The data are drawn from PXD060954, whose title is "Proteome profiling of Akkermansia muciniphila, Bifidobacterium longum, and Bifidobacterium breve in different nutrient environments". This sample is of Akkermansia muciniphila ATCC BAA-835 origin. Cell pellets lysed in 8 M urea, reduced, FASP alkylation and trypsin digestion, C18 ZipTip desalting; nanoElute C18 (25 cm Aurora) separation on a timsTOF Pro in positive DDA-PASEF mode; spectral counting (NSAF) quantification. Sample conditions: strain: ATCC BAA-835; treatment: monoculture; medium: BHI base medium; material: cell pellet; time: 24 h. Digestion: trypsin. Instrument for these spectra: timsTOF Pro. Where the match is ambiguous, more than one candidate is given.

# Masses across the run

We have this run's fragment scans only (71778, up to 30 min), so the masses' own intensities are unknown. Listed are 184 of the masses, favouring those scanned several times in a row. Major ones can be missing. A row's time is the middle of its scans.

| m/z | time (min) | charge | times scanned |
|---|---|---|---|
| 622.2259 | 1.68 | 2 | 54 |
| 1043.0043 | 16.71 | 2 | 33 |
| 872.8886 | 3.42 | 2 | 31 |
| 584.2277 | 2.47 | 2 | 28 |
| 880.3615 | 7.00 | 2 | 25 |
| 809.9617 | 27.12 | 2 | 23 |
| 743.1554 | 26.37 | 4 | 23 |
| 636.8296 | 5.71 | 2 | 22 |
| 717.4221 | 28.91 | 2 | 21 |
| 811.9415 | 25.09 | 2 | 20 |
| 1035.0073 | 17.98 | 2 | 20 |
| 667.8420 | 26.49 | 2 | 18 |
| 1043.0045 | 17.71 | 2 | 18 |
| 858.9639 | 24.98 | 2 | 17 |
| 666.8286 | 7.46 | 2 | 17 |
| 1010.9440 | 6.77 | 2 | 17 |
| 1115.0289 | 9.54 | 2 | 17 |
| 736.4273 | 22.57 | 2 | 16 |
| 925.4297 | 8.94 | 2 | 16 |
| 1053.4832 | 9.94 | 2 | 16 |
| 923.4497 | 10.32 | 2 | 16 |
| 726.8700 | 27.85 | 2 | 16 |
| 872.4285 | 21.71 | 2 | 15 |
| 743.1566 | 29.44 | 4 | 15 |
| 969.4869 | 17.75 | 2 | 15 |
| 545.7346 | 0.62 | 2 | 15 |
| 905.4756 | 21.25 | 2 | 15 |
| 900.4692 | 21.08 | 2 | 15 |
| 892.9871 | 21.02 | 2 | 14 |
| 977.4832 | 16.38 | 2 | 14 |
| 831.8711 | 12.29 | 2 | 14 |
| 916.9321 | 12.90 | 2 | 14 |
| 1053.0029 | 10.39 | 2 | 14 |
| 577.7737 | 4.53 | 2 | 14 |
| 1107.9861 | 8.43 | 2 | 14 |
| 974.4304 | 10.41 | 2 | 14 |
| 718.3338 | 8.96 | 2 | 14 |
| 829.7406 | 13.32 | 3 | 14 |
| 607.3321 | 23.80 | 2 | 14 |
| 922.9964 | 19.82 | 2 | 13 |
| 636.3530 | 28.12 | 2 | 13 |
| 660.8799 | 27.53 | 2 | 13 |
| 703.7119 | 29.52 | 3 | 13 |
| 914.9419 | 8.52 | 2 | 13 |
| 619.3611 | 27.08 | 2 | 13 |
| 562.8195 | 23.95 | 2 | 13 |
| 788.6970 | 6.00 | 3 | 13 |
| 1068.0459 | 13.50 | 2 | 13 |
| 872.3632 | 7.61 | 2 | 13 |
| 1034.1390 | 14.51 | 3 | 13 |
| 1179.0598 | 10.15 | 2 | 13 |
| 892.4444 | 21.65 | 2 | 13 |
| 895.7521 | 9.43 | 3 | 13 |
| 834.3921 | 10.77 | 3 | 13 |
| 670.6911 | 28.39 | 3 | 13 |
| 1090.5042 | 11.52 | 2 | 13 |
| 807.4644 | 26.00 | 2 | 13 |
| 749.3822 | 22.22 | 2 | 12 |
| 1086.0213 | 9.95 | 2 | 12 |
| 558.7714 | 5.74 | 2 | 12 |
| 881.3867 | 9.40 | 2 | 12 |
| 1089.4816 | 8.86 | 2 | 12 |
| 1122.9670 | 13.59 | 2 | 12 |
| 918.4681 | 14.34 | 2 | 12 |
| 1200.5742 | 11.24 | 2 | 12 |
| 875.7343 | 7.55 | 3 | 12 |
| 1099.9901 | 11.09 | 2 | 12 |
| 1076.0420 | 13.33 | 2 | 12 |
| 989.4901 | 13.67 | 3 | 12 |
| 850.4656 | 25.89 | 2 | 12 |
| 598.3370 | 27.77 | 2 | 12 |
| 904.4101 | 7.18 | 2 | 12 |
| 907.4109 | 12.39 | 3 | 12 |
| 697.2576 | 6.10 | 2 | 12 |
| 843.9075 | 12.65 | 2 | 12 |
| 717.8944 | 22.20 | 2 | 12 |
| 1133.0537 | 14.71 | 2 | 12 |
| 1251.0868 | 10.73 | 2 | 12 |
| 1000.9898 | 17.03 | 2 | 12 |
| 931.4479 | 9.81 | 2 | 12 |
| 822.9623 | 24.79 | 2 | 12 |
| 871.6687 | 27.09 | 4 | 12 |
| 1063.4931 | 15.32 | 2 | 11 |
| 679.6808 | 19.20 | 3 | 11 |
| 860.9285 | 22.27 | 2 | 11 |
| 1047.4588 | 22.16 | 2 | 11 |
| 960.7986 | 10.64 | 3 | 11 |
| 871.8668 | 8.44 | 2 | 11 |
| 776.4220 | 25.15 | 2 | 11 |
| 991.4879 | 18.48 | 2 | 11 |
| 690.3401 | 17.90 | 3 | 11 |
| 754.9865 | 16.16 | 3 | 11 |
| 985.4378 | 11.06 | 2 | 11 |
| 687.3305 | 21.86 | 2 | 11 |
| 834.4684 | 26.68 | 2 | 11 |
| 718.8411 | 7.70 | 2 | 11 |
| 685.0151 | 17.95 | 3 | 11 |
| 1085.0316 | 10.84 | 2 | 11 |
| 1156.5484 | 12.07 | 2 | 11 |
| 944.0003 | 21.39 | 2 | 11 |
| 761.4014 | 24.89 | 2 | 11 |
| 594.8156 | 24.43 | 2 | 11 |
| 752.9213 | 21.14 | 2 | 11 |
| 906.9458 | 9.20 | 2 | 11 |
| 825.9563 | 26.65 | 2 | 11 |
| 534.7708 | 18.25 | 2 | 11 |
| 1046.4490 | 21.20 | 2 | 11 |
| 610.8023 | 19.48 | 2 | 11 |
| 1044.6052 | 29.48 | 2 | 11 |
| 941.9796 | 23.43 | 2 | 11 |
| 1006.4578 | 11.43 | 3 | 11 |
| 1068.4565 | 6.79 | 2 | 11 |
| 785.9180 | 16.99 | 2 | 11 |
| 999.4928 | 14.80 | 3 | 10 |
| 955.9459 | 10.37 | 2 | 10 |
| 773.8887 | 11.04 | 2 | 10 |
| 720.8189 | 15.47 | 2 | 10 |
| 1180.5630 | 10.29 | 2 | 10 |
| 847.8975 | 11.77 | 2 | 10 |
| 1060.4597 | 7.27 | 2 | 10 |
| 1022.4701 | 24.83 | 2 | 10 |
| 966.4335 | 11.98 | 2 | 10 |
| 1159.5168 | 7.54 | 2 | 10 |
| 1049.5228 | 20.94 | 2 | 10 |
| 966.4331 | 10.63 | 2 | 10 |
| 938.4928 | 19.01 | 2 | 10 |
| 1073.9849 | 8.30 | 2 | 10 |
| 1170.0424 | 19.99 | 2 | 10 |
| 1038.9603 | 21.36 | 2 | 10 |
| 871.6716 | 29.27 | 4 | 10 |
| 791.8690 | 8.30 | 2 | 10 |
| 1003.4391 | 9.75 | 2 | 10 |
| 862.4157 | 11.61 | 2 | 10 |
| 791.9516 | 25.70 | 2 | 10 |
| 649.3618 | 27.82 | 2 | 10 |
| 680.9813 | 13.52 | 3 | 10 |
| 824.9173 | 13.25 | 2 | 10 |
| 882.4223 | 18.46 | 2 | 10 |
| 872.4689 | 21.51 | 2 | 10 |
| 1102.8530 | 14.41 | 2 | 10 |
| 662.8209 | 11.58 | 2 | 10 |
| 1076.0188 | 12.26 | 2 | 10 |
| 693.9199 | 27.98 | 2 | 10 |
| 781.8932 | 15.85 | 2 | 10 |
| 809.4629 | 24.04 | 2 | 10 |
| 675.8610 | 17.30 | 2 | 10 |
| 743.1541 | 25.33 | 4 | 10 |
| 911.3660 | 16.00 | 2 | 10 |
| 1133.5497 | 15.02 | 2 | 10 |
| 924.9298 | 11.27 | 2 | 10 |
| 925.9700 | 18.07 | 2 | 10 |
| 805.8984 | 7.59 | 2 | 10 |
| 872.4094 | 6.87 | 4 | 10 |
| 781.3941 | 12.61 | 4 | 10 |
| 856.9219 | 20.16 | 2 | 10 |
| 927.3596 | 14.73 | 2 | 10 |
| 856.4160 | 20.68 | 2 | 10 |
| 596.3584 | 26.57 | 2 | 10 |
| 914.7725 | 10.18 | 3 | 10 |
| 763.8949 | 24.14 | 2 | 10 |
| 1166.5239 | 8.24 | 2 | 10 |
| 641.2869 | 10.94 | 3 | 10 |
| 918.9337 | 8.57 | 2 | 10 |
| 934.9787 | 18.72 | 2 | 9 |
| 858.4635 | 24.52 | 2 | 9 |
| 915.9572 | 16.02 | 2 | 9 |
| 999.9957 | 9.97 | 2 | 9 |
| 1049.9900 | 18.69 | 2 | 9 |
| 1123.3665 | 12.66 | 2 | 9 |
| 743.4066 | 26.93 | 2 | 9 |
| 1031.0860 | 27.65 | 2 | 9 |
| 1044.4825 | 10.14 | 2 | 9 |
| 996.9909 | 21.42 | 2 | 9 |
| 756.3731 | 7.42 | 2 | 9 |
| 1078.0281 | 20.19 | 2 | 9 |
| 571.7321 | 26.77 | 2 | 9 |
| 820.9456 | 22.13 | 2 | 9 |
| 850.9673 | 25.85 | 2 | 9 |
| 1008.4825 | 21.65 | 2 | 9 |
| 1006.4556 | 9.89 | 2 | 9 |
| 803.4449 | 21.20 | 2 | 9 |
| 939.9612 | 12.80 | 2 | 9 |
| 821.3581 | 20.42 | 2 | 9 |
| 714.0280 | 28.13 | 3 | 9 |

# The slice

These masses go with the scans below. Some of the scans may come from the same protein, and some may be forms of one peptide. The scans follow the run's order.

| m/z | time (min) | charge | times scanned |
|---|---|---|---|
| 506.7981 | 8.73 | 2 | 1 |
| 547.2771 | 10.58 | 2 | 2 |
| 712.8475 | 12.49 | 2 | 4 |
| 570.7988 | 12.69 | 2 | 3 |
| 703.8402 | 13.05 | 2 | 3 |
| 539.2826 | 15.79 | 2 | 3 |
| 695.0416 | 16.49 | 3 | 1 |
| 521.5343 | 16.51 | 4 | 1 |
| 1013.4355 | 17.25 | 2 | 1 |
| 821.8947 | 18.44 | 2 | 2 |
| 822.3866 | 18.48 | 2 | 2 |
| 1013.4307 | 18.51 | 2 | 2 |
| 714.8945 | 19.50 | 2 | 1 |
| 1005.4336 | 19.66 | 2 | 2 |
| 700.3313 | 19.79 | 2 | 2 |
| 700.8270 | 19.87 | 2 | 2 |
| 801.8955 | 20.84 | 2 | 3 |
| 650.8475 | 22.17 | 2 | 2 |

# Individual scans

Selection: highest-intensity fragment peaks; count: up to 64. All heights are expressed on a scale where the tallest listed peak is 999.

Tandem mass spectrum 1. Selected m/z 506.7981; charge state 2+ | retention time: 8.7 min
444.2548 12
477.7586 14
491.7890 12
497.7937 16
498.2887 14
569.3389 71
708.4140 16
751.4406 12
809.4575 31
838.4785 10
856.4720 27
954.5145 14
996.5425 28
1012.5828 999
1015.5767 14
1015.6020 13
Fragment assignments:
569.3389,y5
444.2548,b4
751.4406,b7 +PPL
838.4785,b8 +S
708.4140,y6-NH3
809.4575,y7-NH3
497.7937,precursor-H2O^2
498.2887,precursor-NH3^2
1012.5828,precursor
Peptide call: SVTRPPLSR (prob. 90%)

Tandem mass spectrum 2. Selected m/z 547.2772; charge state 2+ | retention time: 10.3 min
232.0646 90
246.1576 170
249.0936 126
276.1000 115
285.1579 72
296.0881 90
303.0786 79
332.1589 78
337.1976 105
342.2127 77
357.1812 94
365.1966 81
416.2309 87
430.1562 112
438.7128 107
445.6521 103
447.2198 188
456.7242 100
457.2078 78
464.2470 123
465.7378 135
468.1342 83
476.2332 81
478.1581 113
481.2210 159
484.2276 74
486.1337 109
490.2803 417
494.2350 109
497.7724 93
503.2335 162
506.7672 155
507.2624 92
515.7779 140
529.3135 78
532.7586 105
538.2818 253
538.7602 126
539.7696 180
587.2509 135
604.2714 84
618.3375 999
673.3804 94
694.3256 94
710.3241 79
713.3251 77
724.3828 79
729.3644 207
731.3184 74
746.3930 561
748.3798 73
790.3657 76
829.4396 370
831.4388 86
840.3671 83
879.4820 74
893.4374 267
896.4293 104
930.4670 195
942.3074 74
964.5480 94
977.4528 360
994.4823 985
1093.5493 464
Fragment assignments:
246.1576,y2 +AR
490.2803,y4 +ML
618.3375,y5 +Q
746.3930,y6 +Q
893.4374,y7 +M(+15.99)
447.2198,y7^2
994.4823,y8 +T
604.2714,b5
342.2127,y3-NH3
729.3644,y6-NH3
829.4396,y7-CH4SO
438.7128,y7-NH3^2
977.4528,y8-NH3
587.2509,b5-NH3
538.2818,precursor-H2O^2
538.7602,precursor-NH3^2
1093.5493,precursor
276.1000,internal M(+15.99)Q
Peptide call: VTM(+15.99)QQMLAR (prob. 99%)

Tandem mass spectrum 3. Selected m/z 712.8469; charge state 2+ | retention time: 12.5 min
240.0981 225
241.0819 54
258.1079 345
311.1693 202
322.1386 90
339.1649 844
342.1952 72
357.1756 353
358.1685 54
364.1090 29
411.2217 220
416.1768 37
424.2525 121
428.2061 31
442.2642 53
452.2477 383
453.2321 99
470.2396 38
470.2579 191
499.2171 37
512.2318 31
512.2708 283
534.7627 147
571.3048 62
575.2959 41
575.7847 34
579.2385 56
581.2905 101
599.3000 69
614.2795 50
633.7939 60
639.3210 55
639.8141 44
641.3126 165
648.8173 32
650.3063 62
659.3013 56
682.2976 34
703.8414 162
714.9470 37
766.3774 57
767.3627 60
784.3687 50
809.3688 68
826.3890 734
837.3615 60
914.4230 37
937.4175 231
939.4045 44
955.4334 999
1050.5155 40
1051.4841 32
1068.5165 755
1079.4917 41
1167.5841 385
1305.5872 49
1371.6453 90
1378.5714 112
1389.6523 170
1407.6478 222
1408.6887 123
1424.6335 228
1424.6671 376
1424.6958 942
Fragment assignments:
411.2217,y3 +YTK
512.2708,y4 +T
641.3126,y5 +E
826.3890,y7 +NA
955.4334,y8 +E
1068.5165,y9 +L
534.7627,y9^2
1167.5841,y10 +V
258.1079,b2 +EQ
357.1756,b3 +V
470.2579,b4 +L
599.3000,b5 +E
809.3688,y7-NH3
937.4175,y8-H2O
1050.5155,y9-H2O
1051.4841,y9-NH3
575.2959,y10-H2O^2
575.7847,y10-NH3^2
639.3210,y11-H2O^2
639.8141,y11-NH3^2
240.0981,b2-H2O
241.0819,b2-NH3
339.1649,b3-H2O
452.2477,b4-H2O
453.2321,b4-NH3
581.2905,b5-H2O
766.3774,b7-H2O
767.3627,b7-NH3
442.2642,a4
571.3048,a5
703.8414,precursor-H2O^2
416.1768,internal NAET
Peptide call: EQVLENAETYTK (prob. 99%)

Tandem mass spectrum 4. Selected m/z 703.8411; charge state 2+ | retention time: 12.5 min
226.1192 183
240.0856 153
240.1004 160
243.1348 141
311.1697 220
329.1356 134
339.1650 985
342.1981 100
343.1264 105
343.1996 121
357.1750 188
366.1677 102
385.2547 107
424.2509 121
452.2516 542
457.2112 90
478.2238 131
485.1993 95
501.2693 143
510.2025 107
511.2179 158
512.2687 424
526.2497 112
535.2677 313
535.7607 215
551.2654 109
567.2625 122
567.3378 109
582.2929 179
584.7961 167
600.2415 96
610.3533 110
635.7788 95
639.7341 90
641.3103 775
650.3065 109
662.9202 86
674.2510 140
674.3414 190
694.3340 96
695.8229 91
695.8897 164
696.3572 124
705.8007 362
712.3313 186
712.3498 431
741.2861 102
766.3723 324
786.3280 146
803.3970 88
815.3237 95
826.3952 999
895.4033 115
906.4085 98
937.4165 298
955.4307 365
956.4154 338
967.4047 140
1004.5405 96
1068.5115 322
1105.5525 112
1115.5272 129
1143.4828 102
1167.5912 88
Against scan 3, the neutral mass is about 18.01 Da lighter. Recurring here: scan 3's y4, y5, y7, y8, y9 and y10. Moved by the same mass: scan 3's b2 to 240.1004, b3 to 339.1650, b4 to 452.2516.
Fragment assignments:
512.2687,y4
641.3103,y5 +E
712.3498,y6 +A
826.3952,y7 +N
955.4307,y8 +E
478.2238,y8^2
1068.5115,y9 +L
1167.5912,y10 +V
240.1004,b2 +(-18.01)-EQ
339.1650,b3 +V
452.2516,b4 +L
766.3723,b7 +ENA
895.4033,b8 +E
694.3340,y6-H2O
937.4165,y8-H2O
526.2497,y9-NH3^2
311.1697,a3
243.1348,internal LE
357.1750,internal LEN
366.1677,internal TYT
Peptide call: (-18.01)-EQVLENAETYTK (prob. 75%)

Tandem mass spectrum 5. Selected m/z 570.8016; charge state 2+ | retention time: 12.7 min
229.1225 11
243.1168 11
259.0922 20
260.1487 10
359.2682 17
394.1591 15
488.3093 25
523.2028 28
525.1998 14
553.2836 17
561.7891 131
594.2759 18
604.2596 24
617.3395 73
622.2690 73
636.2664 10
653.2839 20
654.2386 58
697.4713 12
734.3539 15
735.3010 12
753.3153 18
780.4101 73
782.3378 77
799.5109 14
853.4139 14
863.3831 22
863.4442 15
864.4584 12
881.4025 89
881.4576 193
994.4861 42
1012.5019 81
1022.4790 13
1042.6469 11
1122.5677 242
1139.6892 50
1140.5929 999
Fragment assignments:
359.2682,y3 +VLK
488.3093,y4 +E
617.3395,y5 +E
780.4101,y6 +Y
881.4576,y7 +T
1012.5019,y8 +M
653.2839,b5
782.3378,b6 +E
881.4025,b7 +V
994.4861,b8 +L
863.4442,y7-H2O
243.1168,b2-NH3
636.2664,b5-NH3
863.3831,b7-H2O
853.4139,a7
561.7891,precursor-H2O^2
1140.5929,precursor
394.1591,internal TYE
523.2028,internal TYEE
525.1998,internal MTYE
Peptide call: KMTYEEVLK (prob. 99%)

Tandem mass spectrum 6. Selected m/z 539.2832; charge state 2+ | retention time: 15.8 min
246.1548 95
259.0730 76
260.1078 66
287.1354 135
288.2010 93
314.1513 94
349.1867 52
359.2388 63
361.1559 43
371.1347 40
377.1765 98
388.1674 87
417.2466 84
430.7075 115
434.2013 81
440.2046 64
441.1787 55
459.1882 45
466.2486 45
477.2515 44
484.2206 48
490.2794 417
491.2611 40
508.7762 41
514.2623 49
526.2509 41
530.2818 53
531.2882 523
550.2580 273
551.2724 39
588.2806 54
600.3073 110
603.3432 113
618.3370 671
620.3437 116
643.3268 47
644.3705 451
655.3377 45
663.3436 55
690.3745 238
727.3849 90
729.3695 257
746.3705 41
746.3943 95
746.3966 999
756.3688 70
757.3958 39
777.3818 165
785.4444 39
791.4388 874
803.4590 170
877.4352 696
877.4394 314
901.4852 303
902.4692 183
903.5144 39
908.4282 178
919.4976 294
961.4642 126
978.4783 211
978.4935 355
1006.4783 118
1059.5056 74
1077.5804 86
Against scan 2, the neutral mass is about 15.99 Da lighter. The peaks in common include scan 2's y2, y4, y5 and y6. Shifted by that mass: that scan's b5 to 588.2806, y7 to 877.4394, y8 to 978.4935.
Fragment assignments:
246.1548,y2 +AR
359.2388,y3 +L
490.2794,y4 +M
618.3370,y5 +Q
746.3966,y6 +Q
877.4394,y7 +M
978.4935,y8 +T
588.2806,b5
729.3695,y6-NH3
430.7075,y7-NH3^2
961.4642,y8-NH3
314.1513,b3-H2O
361.1559,internal TMQ
Peptide call: VTMQQMLAR (prob. 90%)

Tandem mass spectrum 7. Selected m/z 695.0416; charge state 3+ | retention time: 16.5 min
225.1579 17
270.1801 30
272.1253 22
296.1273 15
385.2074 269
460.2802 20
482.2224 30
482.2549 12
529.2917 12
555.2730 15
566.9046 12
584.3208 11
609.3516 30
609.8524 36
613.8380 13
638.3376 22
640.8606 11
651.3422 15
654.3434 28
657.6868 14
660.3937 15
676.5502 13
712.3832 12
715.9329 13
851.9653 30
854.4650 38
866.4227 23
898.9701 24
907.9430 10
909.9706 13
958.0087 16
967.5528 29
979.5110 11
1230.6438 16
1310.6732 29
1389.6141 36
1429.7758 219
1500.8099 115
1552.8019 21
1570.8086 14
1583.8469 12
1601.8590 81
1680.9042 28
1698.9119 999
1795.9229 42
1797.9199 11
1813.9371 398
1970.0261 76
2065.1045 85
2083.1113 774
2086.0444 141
Fragment assignments:
660.3937,y6
854.4650,y8 +GH
967.5528,y9 +L
609.3516,y11^2 +IH
1429.7758,y13 +PD
1500.8099,y14 +A
1601.8590,y15 +T
1698.9119,y16 +P
1813.9371,y17 +D
638.3376,y18^3 +V
1970.0261,y19 +G
270.1801,b3 +LGV
385.2074,b4 +D
482.2549,b5 +P
654.3434,b7 +TA
866.4227,b9 +PD
979.5110,b10 +I
1583.8469,y15-H2O
1680.9042,y16-H2O
1795.9229,y17-H2O
2083.1113,precursor
272.1253,internal GVD
482.2224,internal PTAPD
609.8524,y11^2+i
Peptide call: LGVDPTAPDIHLGHTVAIEK (prob. 99%)

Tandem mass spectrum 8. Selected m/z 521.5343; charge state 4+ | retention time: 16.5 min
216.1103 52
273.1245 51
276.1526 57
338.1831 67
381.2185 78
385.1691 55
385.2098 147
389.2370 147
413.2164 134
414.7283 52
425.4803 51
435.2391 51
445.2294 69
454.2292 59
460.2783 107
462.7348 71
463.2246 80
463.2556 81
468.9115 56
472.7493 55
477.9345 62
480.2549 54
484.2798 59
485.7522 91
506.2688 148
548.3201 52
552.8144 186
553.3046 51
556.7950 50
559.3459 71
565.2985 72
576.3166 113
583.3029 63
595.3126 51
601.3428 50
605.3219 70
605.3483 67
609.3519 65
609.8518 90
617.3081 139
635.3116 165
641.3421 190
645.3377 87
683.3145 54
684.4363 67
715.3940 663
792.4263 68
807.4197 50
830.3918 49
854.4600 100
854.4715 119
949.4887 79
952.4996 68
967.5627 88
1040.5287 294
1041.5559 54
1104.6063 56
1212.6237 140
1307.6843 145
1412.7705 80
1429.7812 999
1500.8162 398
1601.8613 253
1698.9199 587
The same neutral mass as scan 7, in a different charge state and at about the same time. The peaks in common include scan 7's b4, y8, y9, y11^2, y13, y14, y15 and y16.
Fragment assignments:
276.1526,y2 +EK
389.2370,y3 +I
460.2783,y4 +A
559.3459,y5 +V
854.4715,y8 +GHT
967.5627,y9 +L
484.2798,y9^2
1104.6063,y10 +H
552.8144,y10^2
609.3519,y11^2 +I
1429.7812,y13 +PD
715.3940,y13^2
1500.8162,y14 +A
1601.8613,y15 +T
1698.9199,y16 +P
605.3219,y17^3 +D
385.2098,b4
583.3029,b6 +PT
1412.7705,y13-NH3
792.4263,y15-H2O^2
565.2985,b6-H2O
338.1831,internal HTV
385.1691,internal DPTA
445.2294,internal HLGH
576.3166,internal PDIHL
595.3126,internal PTAPDI
609.8518,y11^2+i
Peptide call: LGVDPTAPDIHLGHTVAIEK (prob. 99%)

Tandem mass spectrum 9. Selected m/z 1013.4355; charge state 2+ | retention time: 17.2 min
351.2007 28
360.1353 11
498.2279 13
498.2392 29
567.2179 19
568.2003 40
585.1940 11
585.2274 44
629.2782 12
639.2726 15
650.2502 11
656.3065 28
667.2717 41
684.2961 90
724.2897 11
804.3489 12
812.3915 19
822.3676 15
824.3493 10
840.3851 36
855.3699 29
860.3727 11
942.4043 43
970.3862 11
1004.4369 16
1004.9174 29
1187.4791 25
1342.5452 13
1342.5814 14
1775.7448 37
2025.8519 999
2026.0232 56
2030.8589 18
Fragment assignments:
351.2007,y3 +FGK
498.2392,y4 +M(+15.99)
629.2782,y5 +M
855.3699,y7 +PE
942.4043,y8 +S
1775.7448,y16
585.2274,b5
684.2961,b6 +V
840.3851,b8 +GV
567.2179,b5-H2O
568.2003,b5-NH3
667.2717,b6-NH3
724.2897,b7-NH3
822.3676,b8-H2O
812.3915,a8
1004.9174,precursor-NH3^2
2025.8519,precursor
Peptide call: SYGNYVGVDESPEMM(+15.99)FGK (prob. 80%) / SYGNYVGVDESPEM(+15.99)MFGK (prob. 5%)
These differ only in where the modification sits.

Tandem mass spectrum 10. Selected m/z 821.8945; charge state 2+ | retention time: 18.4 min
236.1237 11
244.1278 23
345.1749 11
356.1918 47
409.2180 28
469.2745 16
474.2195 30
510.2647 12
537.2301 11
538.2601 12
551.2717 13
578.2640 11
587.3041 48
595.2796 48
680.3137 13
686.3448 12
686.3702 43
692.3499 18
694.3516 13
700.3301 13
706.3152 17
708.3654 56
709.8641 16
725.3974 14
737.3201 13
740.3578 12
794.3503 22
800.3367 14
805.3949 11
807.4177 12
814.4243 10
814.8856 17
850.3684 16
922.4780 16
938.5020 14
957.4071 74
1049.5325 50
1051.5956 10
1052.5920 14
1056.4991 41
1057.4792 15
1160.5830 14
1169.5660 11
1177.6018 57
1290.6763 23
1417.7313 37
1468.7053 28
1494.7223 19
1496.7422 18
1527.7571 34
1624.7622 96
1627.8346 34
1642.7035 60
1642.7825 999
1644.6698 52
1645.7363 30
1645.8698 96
Fragment assignments:
680.3137,y5
794.3503,y6 +N
957.4071,y7 +Y
1056.4991,y8 +V
1169.5660,y9 +I
700.3301,y11^2 +TE
1527.7571,y12 +K
244.1278,b2 +DK
345.1749,b3 +T
474.2195,b4 +E
587.3041,b5 +I
686.3702,b6 +V
1642.7825,precursor
Peptide call: DKTEIVYNGDWFR (prob. 90%)

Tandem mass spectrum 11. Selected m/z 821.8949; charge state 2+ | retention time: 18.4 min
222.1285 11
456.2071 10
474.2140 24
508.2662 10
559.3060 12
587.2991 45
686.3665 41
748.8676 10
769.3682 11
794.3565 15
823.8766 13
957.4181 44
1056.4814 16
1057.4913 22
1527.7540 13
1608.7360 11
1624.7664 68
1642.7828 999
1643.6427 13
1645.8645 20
Same precursor as scan 10 and at about the same time. Recurring here: scan 10's b4, b5, b6, y6, y7, y8 and y12.
Fragment assignments:
508.2662,y3 +WFR
794.3565,y6 +NGD
957.4181,y7 +Y
1056.4814,y8 +V
1527.7540,y12
474.2140,b4
587.2991,b5 +I
686.3665,b6 +V
456.2071,b4-H2O
559.3060,a5
1642.7828,precursor
Peptide call: DKTEIVYNGDWFR (prob. 99%)

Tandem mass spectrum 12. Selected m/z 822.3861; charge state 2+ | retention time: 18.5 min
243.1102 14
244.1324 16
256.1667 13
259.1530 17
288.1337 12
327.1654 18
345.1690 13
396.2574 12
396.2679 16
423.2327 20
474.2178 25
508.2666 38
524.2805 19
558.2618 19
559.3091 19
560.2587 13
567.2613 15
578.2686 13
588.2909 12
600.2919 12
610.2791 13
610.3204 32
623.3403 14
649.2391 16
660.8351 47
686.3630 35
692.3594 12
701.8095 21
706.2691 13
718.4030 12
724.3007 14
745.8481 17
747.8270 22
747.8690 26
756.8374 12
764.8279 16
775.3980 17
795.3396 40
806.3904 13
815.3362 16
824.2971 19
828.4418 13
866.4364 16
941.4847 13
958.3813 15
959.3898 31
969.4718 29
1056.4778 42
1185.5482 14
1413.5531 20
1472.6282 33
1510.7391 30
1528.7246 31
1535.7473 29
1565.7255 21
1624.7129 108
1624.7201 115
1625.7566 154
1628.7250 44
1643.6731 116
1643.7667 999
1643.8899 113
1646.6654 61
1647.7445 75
Fragment assignments:
508.2666,y3 +WFR
795.3396,y6 +N(+0.98)GD
1528.7246,y12
244.1324,b2 +DK
474.2178,b4 +TE
686.3630,b6 +IV
1510.7391,y12-H2O
327.1654,b3-H2O
1643.7667,precursor
Peptide call: DKTEIVYN(+0.98)GDWFR (prob. 45%)

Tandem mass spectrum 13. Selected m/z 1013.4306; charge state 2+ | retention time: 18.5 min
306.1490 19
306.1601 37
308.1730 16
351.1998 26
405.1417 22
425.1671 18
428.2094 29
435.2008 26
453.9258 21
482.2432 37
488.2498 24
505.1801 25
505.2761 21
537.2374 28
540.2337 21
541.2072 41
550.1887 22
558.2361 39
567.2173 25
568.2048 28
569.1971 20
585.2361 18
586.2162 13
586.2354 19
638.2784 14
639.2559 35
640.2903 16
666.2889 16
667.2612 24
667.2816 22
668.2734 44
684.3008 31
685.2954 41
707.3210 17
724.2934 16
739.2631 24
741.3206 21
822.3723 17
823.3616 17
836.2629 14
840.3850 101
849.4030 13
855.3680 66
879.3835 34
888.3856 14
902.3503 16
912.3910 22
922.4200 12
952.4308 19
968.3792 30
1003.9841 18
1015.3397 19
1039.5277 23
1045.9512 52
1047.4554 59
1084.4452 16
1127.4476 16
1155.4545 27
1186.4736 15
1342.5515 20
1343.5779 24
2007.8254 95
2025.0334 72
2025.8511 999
Fragment assignments:
351.1998,y3 +FGK
482.2432,y4 +M
855.3680,y7 +PEM(+15.99)
1186.4736,y10 +DES
1342.5515,y12 +GV
888.3856,y16^2
585.2361,b5
684.3008,b6 +V
741.3206,b7 +G
840.3850,b8 +V
1084.4452,b10 +DE
879.3835,y16-H2O^2
405.1417,b4-NH3
567.2173,b5-H2O
568.2048,b5-NH3
666.2889,b6-H2O
667.2816,b6-NH3
724.2934,b7-NH3
822.3723,b8-H2O
823.3616,b8-NH3
2025.8511,precursor
505.1801,internal PEM(+15.99)M
Peptide call: SYGNYVGVDESPEM(+15.99)MFGK (prob. 90%) / SYGNYVGVDESPEMM(+15.99)FGK (prob. 5%)
These differ only in where the modification sits.

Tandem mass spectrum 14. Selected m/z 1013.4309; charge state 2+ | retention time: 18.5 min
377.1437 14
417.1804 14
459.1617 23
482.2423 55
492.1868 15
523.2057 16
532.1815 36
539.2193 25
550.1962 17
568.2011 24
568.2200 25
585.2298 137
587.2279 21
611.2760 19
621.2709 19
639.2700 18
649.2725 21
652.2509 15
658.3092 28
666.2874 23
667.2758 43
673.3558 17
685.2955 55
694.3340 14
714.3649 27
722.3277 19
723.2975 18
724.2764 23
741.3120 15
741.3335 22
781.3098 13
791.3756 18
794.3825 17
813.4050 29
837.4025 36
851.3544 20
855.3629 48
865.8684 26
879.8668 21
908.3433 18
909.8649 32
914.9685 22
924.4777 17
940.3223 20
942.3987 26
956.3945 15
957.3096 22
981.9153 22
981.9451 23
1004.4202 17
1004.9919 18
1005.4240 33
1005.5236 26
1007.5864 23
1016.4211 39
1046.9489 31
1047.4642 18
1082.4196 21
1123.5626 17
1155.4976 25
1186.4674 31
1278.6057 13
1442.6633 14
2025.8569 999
The same precursor as scan 13 and at about the same time. Recurring here: scan 13's b5, b7, y4, y7 and y10.
Fragment assignments:
482.2423,y4
855.3629,y7 +PEM(+15.99)
942.3987,y8 +S
1186.4674,y10 +DE
585.2298,b5
741.3120,b7 +VG
791.3756,y7-CH4SO
851.3544,y15-NH3^2
879.8668,y16-NH3^2
568.2011,b5-NH3
666.2874,b6-H2O
667.2758,b6-NH3
723.2975,b7-H2O
724.2764,b7-NH3
1004.4202,precursor-H2O^2
Peptide call: SYGNYVGVDESPEM(+15.99)MFGK (prob. 80%)

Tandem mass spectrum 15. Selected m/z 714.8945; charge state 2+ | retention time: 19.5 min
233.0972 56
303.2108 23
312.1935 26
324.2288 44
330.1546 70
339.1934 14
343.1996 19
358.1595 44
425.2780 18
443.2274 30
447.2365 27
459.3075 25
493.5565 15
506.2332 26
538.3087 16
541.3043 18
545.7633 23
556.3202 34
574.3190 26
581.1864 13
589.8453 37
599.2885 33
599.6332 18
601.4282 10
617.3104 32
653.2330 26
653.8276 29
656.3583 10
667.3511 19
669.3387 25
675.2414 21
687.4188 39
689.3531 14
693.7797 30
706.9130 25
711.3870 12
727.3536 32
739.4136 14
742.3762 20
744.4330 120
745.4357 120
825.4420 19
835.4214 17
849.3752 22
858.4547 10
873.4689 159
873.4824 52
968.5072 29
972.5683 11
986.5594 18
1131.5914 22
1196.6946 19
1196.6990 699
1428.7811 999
Fragment assignments:
303.2108,y2 +RK
459.3075,y4 +GV
687.4188,y6 +LD
744.4330,y7 +G
873.4824,y8 +E
986.5594,y9 +L
1196.6990,y11 +PL
233.0972,b2 +TM
330.1546,b3 +P
443.2274,b4 +L
556.3202,b5 +L
742.3762,b7 +EG
589.8453,y11-H2O^2
538.3087,b5-H2O
667.3511,b6-H2O
1428.7811,precursor
324.2288,internal PLL
Peptide call: TMPLLEGLDGVRK (prob. 99%)

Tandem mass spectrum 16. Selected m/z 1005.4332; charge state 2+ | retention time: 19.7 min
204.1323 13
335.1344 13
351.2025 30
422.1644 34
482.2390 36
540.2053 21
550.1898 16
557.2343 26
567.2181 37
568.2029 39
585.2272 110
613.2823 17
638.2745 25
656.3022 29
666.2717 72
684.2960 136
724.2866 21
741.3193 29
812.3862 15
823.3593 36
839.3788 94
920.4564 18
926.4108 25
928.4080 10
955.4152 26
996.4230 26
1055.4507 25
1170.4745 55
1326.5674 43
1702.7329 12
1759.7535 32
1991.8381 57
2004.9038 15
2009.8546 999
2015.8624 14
Relative to scan 13, the neutral mass is about 15.99 Da lighter. Recurring here: scan 13's b5, b6, b7, y3 and y4. Moved by the same mass: that scan's y7 to 839.3788, y10 to 1170.4745, y12 to 1326.5674.
Fragment assignments:
204.1323,y2 +GK
351.2025,y3 +F
482.2390,y4 +M
613.2823,y5 +M
839.3788,y7 +PE
926.4108,y8 +S
1055.4507,y9 +E
1170.4745,y10 +D
1326.5674,y12 +GV
1702.7329,y15 +NYV
1759.7535,y16 +G
422.1644,b4
585.2272,b5 +Y
684.2960,b6 +V
741.3193,b7 +G
955.4152,b9 +VD
567.2181,b5-H2O
568.2029,b5-NH3
724.2866,b7-NH3
823.3593,b8-NH3
557.2343,a5
656.3022,a6
996.4230,precursor-H2O^2
2009.8546,precursor
335.1344,internal YGN
Peptide call: SYGNYVGVDESPEMMFGK (prob. 99%)

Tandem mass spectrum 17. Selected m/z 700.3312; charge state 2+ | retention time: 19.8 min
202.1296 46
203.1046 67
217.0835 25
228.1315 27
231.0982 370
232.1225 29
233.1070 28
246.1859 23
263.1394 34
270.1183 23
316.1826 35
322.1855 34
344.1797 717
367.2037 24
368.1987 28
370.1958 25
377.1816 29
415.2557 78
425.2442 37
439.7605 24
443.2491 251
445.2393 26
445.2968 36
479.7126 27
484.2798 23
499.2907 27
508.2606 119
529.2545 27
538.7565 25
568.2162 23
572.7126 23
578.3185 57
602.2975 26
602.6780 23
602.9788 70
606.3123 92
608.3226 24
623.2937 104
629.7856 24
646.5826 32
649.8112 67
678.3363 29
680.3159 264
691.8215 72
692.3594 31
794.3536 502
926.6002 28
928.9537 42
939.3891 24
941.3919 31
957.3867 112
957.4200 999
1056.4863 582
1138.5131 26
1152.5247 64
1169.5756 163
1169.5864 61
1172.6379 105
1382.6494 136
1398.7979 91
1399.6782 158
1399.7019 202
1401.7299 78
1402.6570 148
Relative to scan 10, this peptide measures about 243.13 Da lighter. Recurring here: that scan's y5, y6, y7, y8 and y9. Shifted by that mass: that scan's b4 to 231.0982 (b2 here), b5 to 344.1797 (b3 here), b6 to 443.2491 (b4 here).
Fragment assignments:
322.1855,y2 +FR
508.2606,y3 +W
623.2937,y4 +D
680.3159,y5 +G
794.3536,y6 +N
957.4200,y7 +Y
1056.4863,y8 +V
1169.5756,y9 +I
649.8112,y10^2 +E
231.0982,b2 +TE
344.1797,b3 +I
443.2491,b4 +V
606.3123,b5 +Y
1152.5247,y9-NH3
425.2442,b4-H2O
203.1046,a2
316.1826,a3
415.2557,a4
578.3185,a5
691.8215,precursor-NH3^2
263.1394,internal VY
377.1816,internal VYN
Peptide call: TEIVYNGDWFR (prob. 99%)

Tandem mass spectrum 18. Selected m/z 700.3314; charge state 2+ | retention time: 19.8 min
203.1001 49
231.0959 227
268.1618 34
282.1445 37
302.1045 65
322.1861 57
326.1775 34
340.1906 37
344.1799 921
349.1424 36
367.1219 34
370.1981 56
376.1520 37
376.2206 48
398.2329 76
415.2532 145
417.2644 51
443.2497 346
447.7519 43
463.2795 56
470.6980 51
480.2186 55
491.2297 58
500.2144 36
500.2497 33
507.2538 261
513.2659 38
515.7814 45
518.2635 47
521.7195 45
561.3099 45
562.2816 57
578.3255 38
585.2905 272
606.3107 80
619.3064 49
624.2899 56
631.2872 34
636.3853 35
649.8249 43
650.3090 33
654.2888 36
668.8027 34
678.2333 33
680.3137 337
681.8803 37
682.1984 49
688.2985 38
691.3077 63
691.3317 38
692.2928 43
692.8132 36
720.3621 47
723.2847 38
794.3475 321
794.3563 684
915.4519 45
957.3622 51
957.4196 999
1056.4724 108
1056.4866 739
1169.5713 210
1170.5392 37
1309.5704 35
Same precursor as scan 17 and at about the same time. Recurring here: that scan's b4, b5, y2, y5, y6, y7, y8 and y9.
Fragment assignments:
322.1861,y2 +FR
680.3137,y5 +GDW
794.3563,y6 +N
957.4196,y7 +Y
1056.4866,y8 +V
1169.5713,y9 +I
585.2905,y9^2
231.0959,b2 +TE
344.1799,b3 +I
443.2497,b4 +V
606.3107,b5 +Y
720.3621,b6 +N
470.6980,y7-NH3^2
203.1001,a2
415.2532,a4
691.3317,precursor-H2O^2
376.2206,internal IVY
Peptide call: TEIVYNGDWFR (prob. 99%)

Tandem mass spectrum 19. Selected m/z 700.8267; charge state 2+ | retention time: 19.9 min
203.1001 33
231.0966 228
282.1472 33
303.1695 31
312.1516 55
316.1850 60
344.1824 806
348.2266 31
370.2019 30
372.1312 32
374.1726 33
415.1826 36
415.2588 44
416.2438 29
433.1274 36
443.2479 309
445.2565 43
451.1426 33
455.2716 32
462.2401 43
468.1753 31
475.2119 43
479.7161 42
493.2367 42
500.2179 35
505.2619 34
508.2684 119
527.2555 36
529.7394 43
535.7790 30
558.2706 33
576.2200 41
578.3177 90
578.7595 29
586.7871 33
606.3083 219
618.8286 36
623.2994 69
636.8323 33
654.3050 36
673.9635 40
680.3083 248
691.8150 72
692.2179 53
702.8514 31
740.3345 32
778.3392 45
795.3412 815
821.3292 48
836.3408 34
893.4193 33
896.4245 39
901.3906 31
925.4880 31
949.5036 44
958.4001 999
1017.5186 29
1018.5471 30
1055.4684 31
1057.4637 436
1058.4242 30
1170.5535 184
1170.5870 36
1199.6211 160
Against scan 18, this peptide measures about 0.99 Da heavier. Shared peaks include that scan's b2, b3, b4, b5 and y5. Moved by the same mass: scan 18's y6 to 795.3412, y7 to 958.4001, y8 to 1057.4637, y9 to 1170.5535.
Fragment assignments:
508.2684,y3 +WFR
623.2994,y4 +D
680.3083,y5 +G
795.3412,y6 +N(+0.98)
958.4001,y7 +Y
1057.4637,y8 +V
1170.5535,y9 +I
231.0966,b2 +TE
344.1824,b3 +I
443.2479,b4 +V
606.3083,b5 +Y
203.1001,a2
316.1850,a3
578.3177,a5
691.8150,precursor-H2O^2
451.1426,internal YN(+0.98)GD
505.2619,internal EIVY
Peptide call: TEIVYN(+0.98)GDWFR (prob. 99%)

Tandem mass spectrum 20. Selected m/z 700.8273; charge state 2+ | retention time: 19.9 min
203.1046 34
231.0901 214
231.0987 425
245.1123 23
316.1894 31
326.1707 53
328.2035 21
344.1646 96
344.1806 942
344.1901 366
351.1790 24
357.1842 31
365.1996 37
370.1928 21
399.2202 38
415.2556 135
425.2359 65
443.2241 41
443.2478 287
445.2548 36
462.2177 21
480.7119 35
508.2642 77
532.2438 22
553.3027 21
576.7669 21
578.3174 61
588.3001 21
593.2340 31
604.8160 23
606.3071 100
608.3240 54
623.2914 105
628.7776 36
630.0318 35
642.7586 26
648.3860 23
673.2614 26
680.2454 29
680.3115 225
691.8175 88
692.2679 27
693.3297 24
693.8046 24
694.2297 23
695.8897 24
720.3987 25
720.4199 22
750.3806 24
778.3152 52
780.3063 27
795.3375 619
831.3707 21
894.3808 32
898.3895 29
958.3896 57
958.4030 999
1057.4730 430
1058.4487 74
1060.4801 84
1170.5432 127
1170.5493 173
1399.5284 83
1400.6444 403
Same precursor as scan 19 and at about the same time. The peaks in common include scan 19's b5, y3, y4, y5, y6, y7, y8 and y9.
Fragment assignments:
508.2642,y3 +WFR
623.2914,y4 +D
680.3115,y5 +G
795.3375,y6 +N(+0.98)
958.4030,y7 +Y
1057.4730,y8 +V
1170.5493,y9 +I
231.0987,b2 +TE
344.1806,b3 +I
443.2478,b4 +V
606.3071,b5 +Y
778.3152,y6-NH3
576.7669,y9-H2O^2
326.1707,b3-H2O
425.2359,b4-H2O
588.3001,b5-H2O
203.1046,a2
316.1894,a3
415.2556,a4
578.3174,a5
691.8175,precursor-H2O^2
1400.6444,precursor
Peptide call: TEIVYN(+0.98)GDWFR (prob. 99%)

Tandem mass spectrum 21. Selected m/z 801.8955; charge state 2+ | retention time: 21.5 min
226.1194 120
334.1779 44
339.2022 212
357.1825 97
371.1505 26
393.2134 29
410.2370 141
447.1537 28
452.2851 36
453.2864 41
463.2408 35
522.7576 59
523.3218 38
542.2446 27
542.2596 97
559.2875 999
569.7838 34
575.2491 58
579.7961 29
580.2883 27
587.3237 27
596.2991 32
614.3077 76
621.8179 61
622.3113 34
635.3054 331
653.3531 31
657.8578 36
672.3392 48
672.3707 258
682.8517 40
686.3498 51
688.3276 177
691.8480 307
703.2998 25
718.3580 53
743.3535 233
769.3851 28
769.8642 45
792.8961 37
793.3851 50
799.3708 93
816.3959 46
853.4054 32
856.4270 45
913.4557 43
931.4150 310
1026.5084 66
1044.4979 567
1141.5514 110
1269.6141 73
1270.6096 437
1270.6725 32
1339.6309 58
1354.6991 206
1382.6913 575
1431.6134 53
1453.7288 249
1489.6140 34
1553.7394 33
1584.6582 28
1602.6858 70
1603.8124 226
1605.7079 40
Fragment assignments:
334.1779,y3 +IAM
559.2875,y5 +PQ
672.3707,y6 +L
614.3077,b5
743.3535,b6 +E
931.4150,b8 +GM
1044.4979,b9 +L
522.7576,b9^2
1141.5514,b10 +P
1269.6141,b11 +Q
635.3054,b11^2
1382.6913,b12 +I
691.8480,b12^2
1453.7288,b13 +A
542.2596,y5-NH3
596.2991,b5-H2O
718.3580,b13-H2O^2
1354.6991,a12
793.3851,precursor-NH3^2
226.1194,internal PQ
339.2022,internal LPQ
410.2370,internal PQIA
447.1537,internal EEGM
452.2851,internal LPQI
Peptide call: DLQKEEGMLPQIAM (prob. 99%)

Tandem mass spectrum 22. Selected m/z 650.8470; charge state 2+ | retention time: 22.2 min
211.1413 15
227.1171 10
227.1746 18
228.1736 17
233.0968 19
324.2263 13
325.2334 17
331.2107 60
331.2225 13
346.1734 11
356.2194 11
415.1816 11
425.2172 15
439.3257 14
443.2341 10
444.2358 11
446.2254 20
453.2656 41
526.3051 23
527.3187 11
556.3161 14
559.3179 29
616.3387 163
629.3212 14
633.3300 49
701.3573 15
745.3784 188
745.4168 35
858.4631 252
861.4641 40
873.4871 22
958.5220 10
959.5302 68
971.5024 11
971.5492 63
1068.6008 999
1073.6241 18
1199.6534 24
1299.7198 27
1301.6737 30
Against scan 15, this peptide measures about 128.10 Da lighter. Recurring here: scan 15's b2, b4 and b5. Moved by the same mass: scan 15's y4 to 331.2107 (y3 here), y6 to 559.3179 (y5 here), y7 to 616.3387 (y6 here), y8 to 745.3784 (y7 here), y9 to 858.4631 (y8 here).
Fragment assignments:
331.2107,y3 +GVR
559.3179,y5 +LD
616.3387,y6 +G
745.3784,y7 +E
858.4631,y8 +L
971.5492,y9 +L
1068.6008,y10 +P
1199.6534,y11 +M
233.0968,b2 +TM
443.2341,b4 +PL
556.3161,b5 +L
425.2172,b4-H2O
211.1413,internal PL
227.1746,internal LL
324.2263,internal PLL
356.2194,internal LLE
415.1816,internal EGLD
Peptide call: TMPLLEGLDGVR (prob. 99%)

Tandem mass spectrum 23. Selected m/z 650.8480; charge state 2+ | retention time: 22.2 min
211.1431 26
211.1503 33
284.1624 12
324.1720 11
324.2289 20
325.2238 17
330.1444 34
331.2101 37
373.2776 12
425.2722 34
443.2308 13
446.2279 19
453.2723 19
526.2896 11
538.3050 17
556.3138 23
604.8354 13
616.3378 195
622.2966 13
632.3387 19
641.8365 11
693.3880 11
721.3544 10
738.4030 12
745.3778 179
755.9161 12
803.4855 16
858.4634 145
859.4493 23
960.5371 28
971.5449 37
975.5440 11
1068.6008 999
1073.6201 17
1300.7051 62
Same precursor as scan 22 and at about the same time. Recurring here: that scan's b4, b5, y3, y6, y7, y8, y9 and y10.
Fragment assignments:
331.2101,y3 +GVR
446.2279,y4 +D
616.3378,y6 +GL
745.3778,y7 +E
858.4634,y8 +L
971.5449,y9 +L
1068.6008,y10 +P
330.1444,b3 +TMP
443.2308,b4 +L
556.3138,b5 +L
526.2896,y10-NH3^2
538.3050,b5-H2O
641.8365,precursor-H2O^2
211.1431,internal PL
324.2289,internal PLL
Peptide call: TMPLLEGLDGVR (prob. 99%)

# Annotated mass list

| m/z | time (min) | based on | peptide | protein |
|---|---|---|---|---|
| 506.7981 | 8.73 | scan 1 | SVTRPPLSR | Tyrosine--tRNA ligase (B2ULU0) |
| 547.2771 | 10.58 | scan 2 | VTM(+15.99)QQMLAR | Tyrosine--tRNA ligase (B2ULU0) |
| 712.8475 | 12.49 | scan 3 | EQVLENAETYTK | Tyrosine--tRNA ligase (B2ULU0) |
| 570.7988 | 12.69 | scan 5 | KMTYEEVLK | Tyrosine--tRNA ligase (B2ULU0) |
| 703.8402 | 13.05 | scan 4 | (-18.01)-EQVLENAETYTK (uncertain) | Tyrosine--tRNA ligase (B2ULU0), if the peptide is right |
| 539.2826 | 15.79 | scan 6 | VTMQQMLAR | Tyrosine--tRNA ligase (B2ULU0) |
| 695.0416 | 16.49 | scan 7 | LGVDPTAPDIHLGHTVAIEK | Tyrosine--tRNA ligase (B2ULU0) |
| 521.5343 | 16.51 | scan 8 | LGVDPTAPDIHLGHTVAIEK | Tyrosine--tRNA ligase (B2ULU0) |
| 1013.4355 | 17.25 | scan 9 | SYGNYVGVDESPEMM(+15.99)FGK (site uncertain) | Tyrosine--tRNA ligase (B2ULU0) |
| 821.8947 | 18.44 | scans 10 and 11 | DKTEIVYNGDWFR | Tyrosine--tRNA ligase (B2ULU0) |
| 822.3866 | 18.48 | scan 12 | DKTEIVYN(+0.98)GDWFR (only a guess) | Tyrosine--tRNA ligase (B2ULU0), if the peptide is right |
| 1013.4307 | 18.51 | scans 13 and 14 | SYGNYVGVDESPEM(+15.99)MFGK (site uncertain) | Tyrosine--tRNA ligase (B2ULU0) |
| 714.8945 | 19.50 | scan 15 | TMPLLEGLDGVRK | Tyrosine--tRNA ligase (B2ULU0) |
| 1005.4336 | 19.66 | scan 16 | SYGNYVGVDESPEMMFGK | Tyrosine--tRNA ligase (B2ULU0) |
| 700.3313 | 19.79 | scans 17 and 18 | TEIVYNGDWFR | Tyrosine--tRNA ligase (B2ULU0) |
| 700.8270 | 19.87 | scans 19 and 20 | TEIVYN(+0.98)GDWFR | Tyrosine--tRNA ligase (B2ULU0) |
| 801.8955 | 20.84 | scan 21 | DLQKEEGMLPQIAM | Tyrosine--tRNA ligase (B2ULU0) |
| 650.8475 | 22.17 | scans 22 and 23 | TMPLLEGLDGVR | Tyrosine--tRNA ligase (B2ULU0) |

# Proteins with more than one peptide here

- Scans 1, 2, 3, 5, 6, 7, 8, 9, 10, 11, 13, 15, 16, 17, 18, 19, 20, 21, 22 and 23: 11 peptides of Tyrosine--tRNA ligase (Amuc_0140, B2ULU0). These scans cover residues 37-56, 85-105, 114-135, 140-148, 199-225 and 229-246 of its 393 residues. Scans 4, 12 and 14 may belong here too.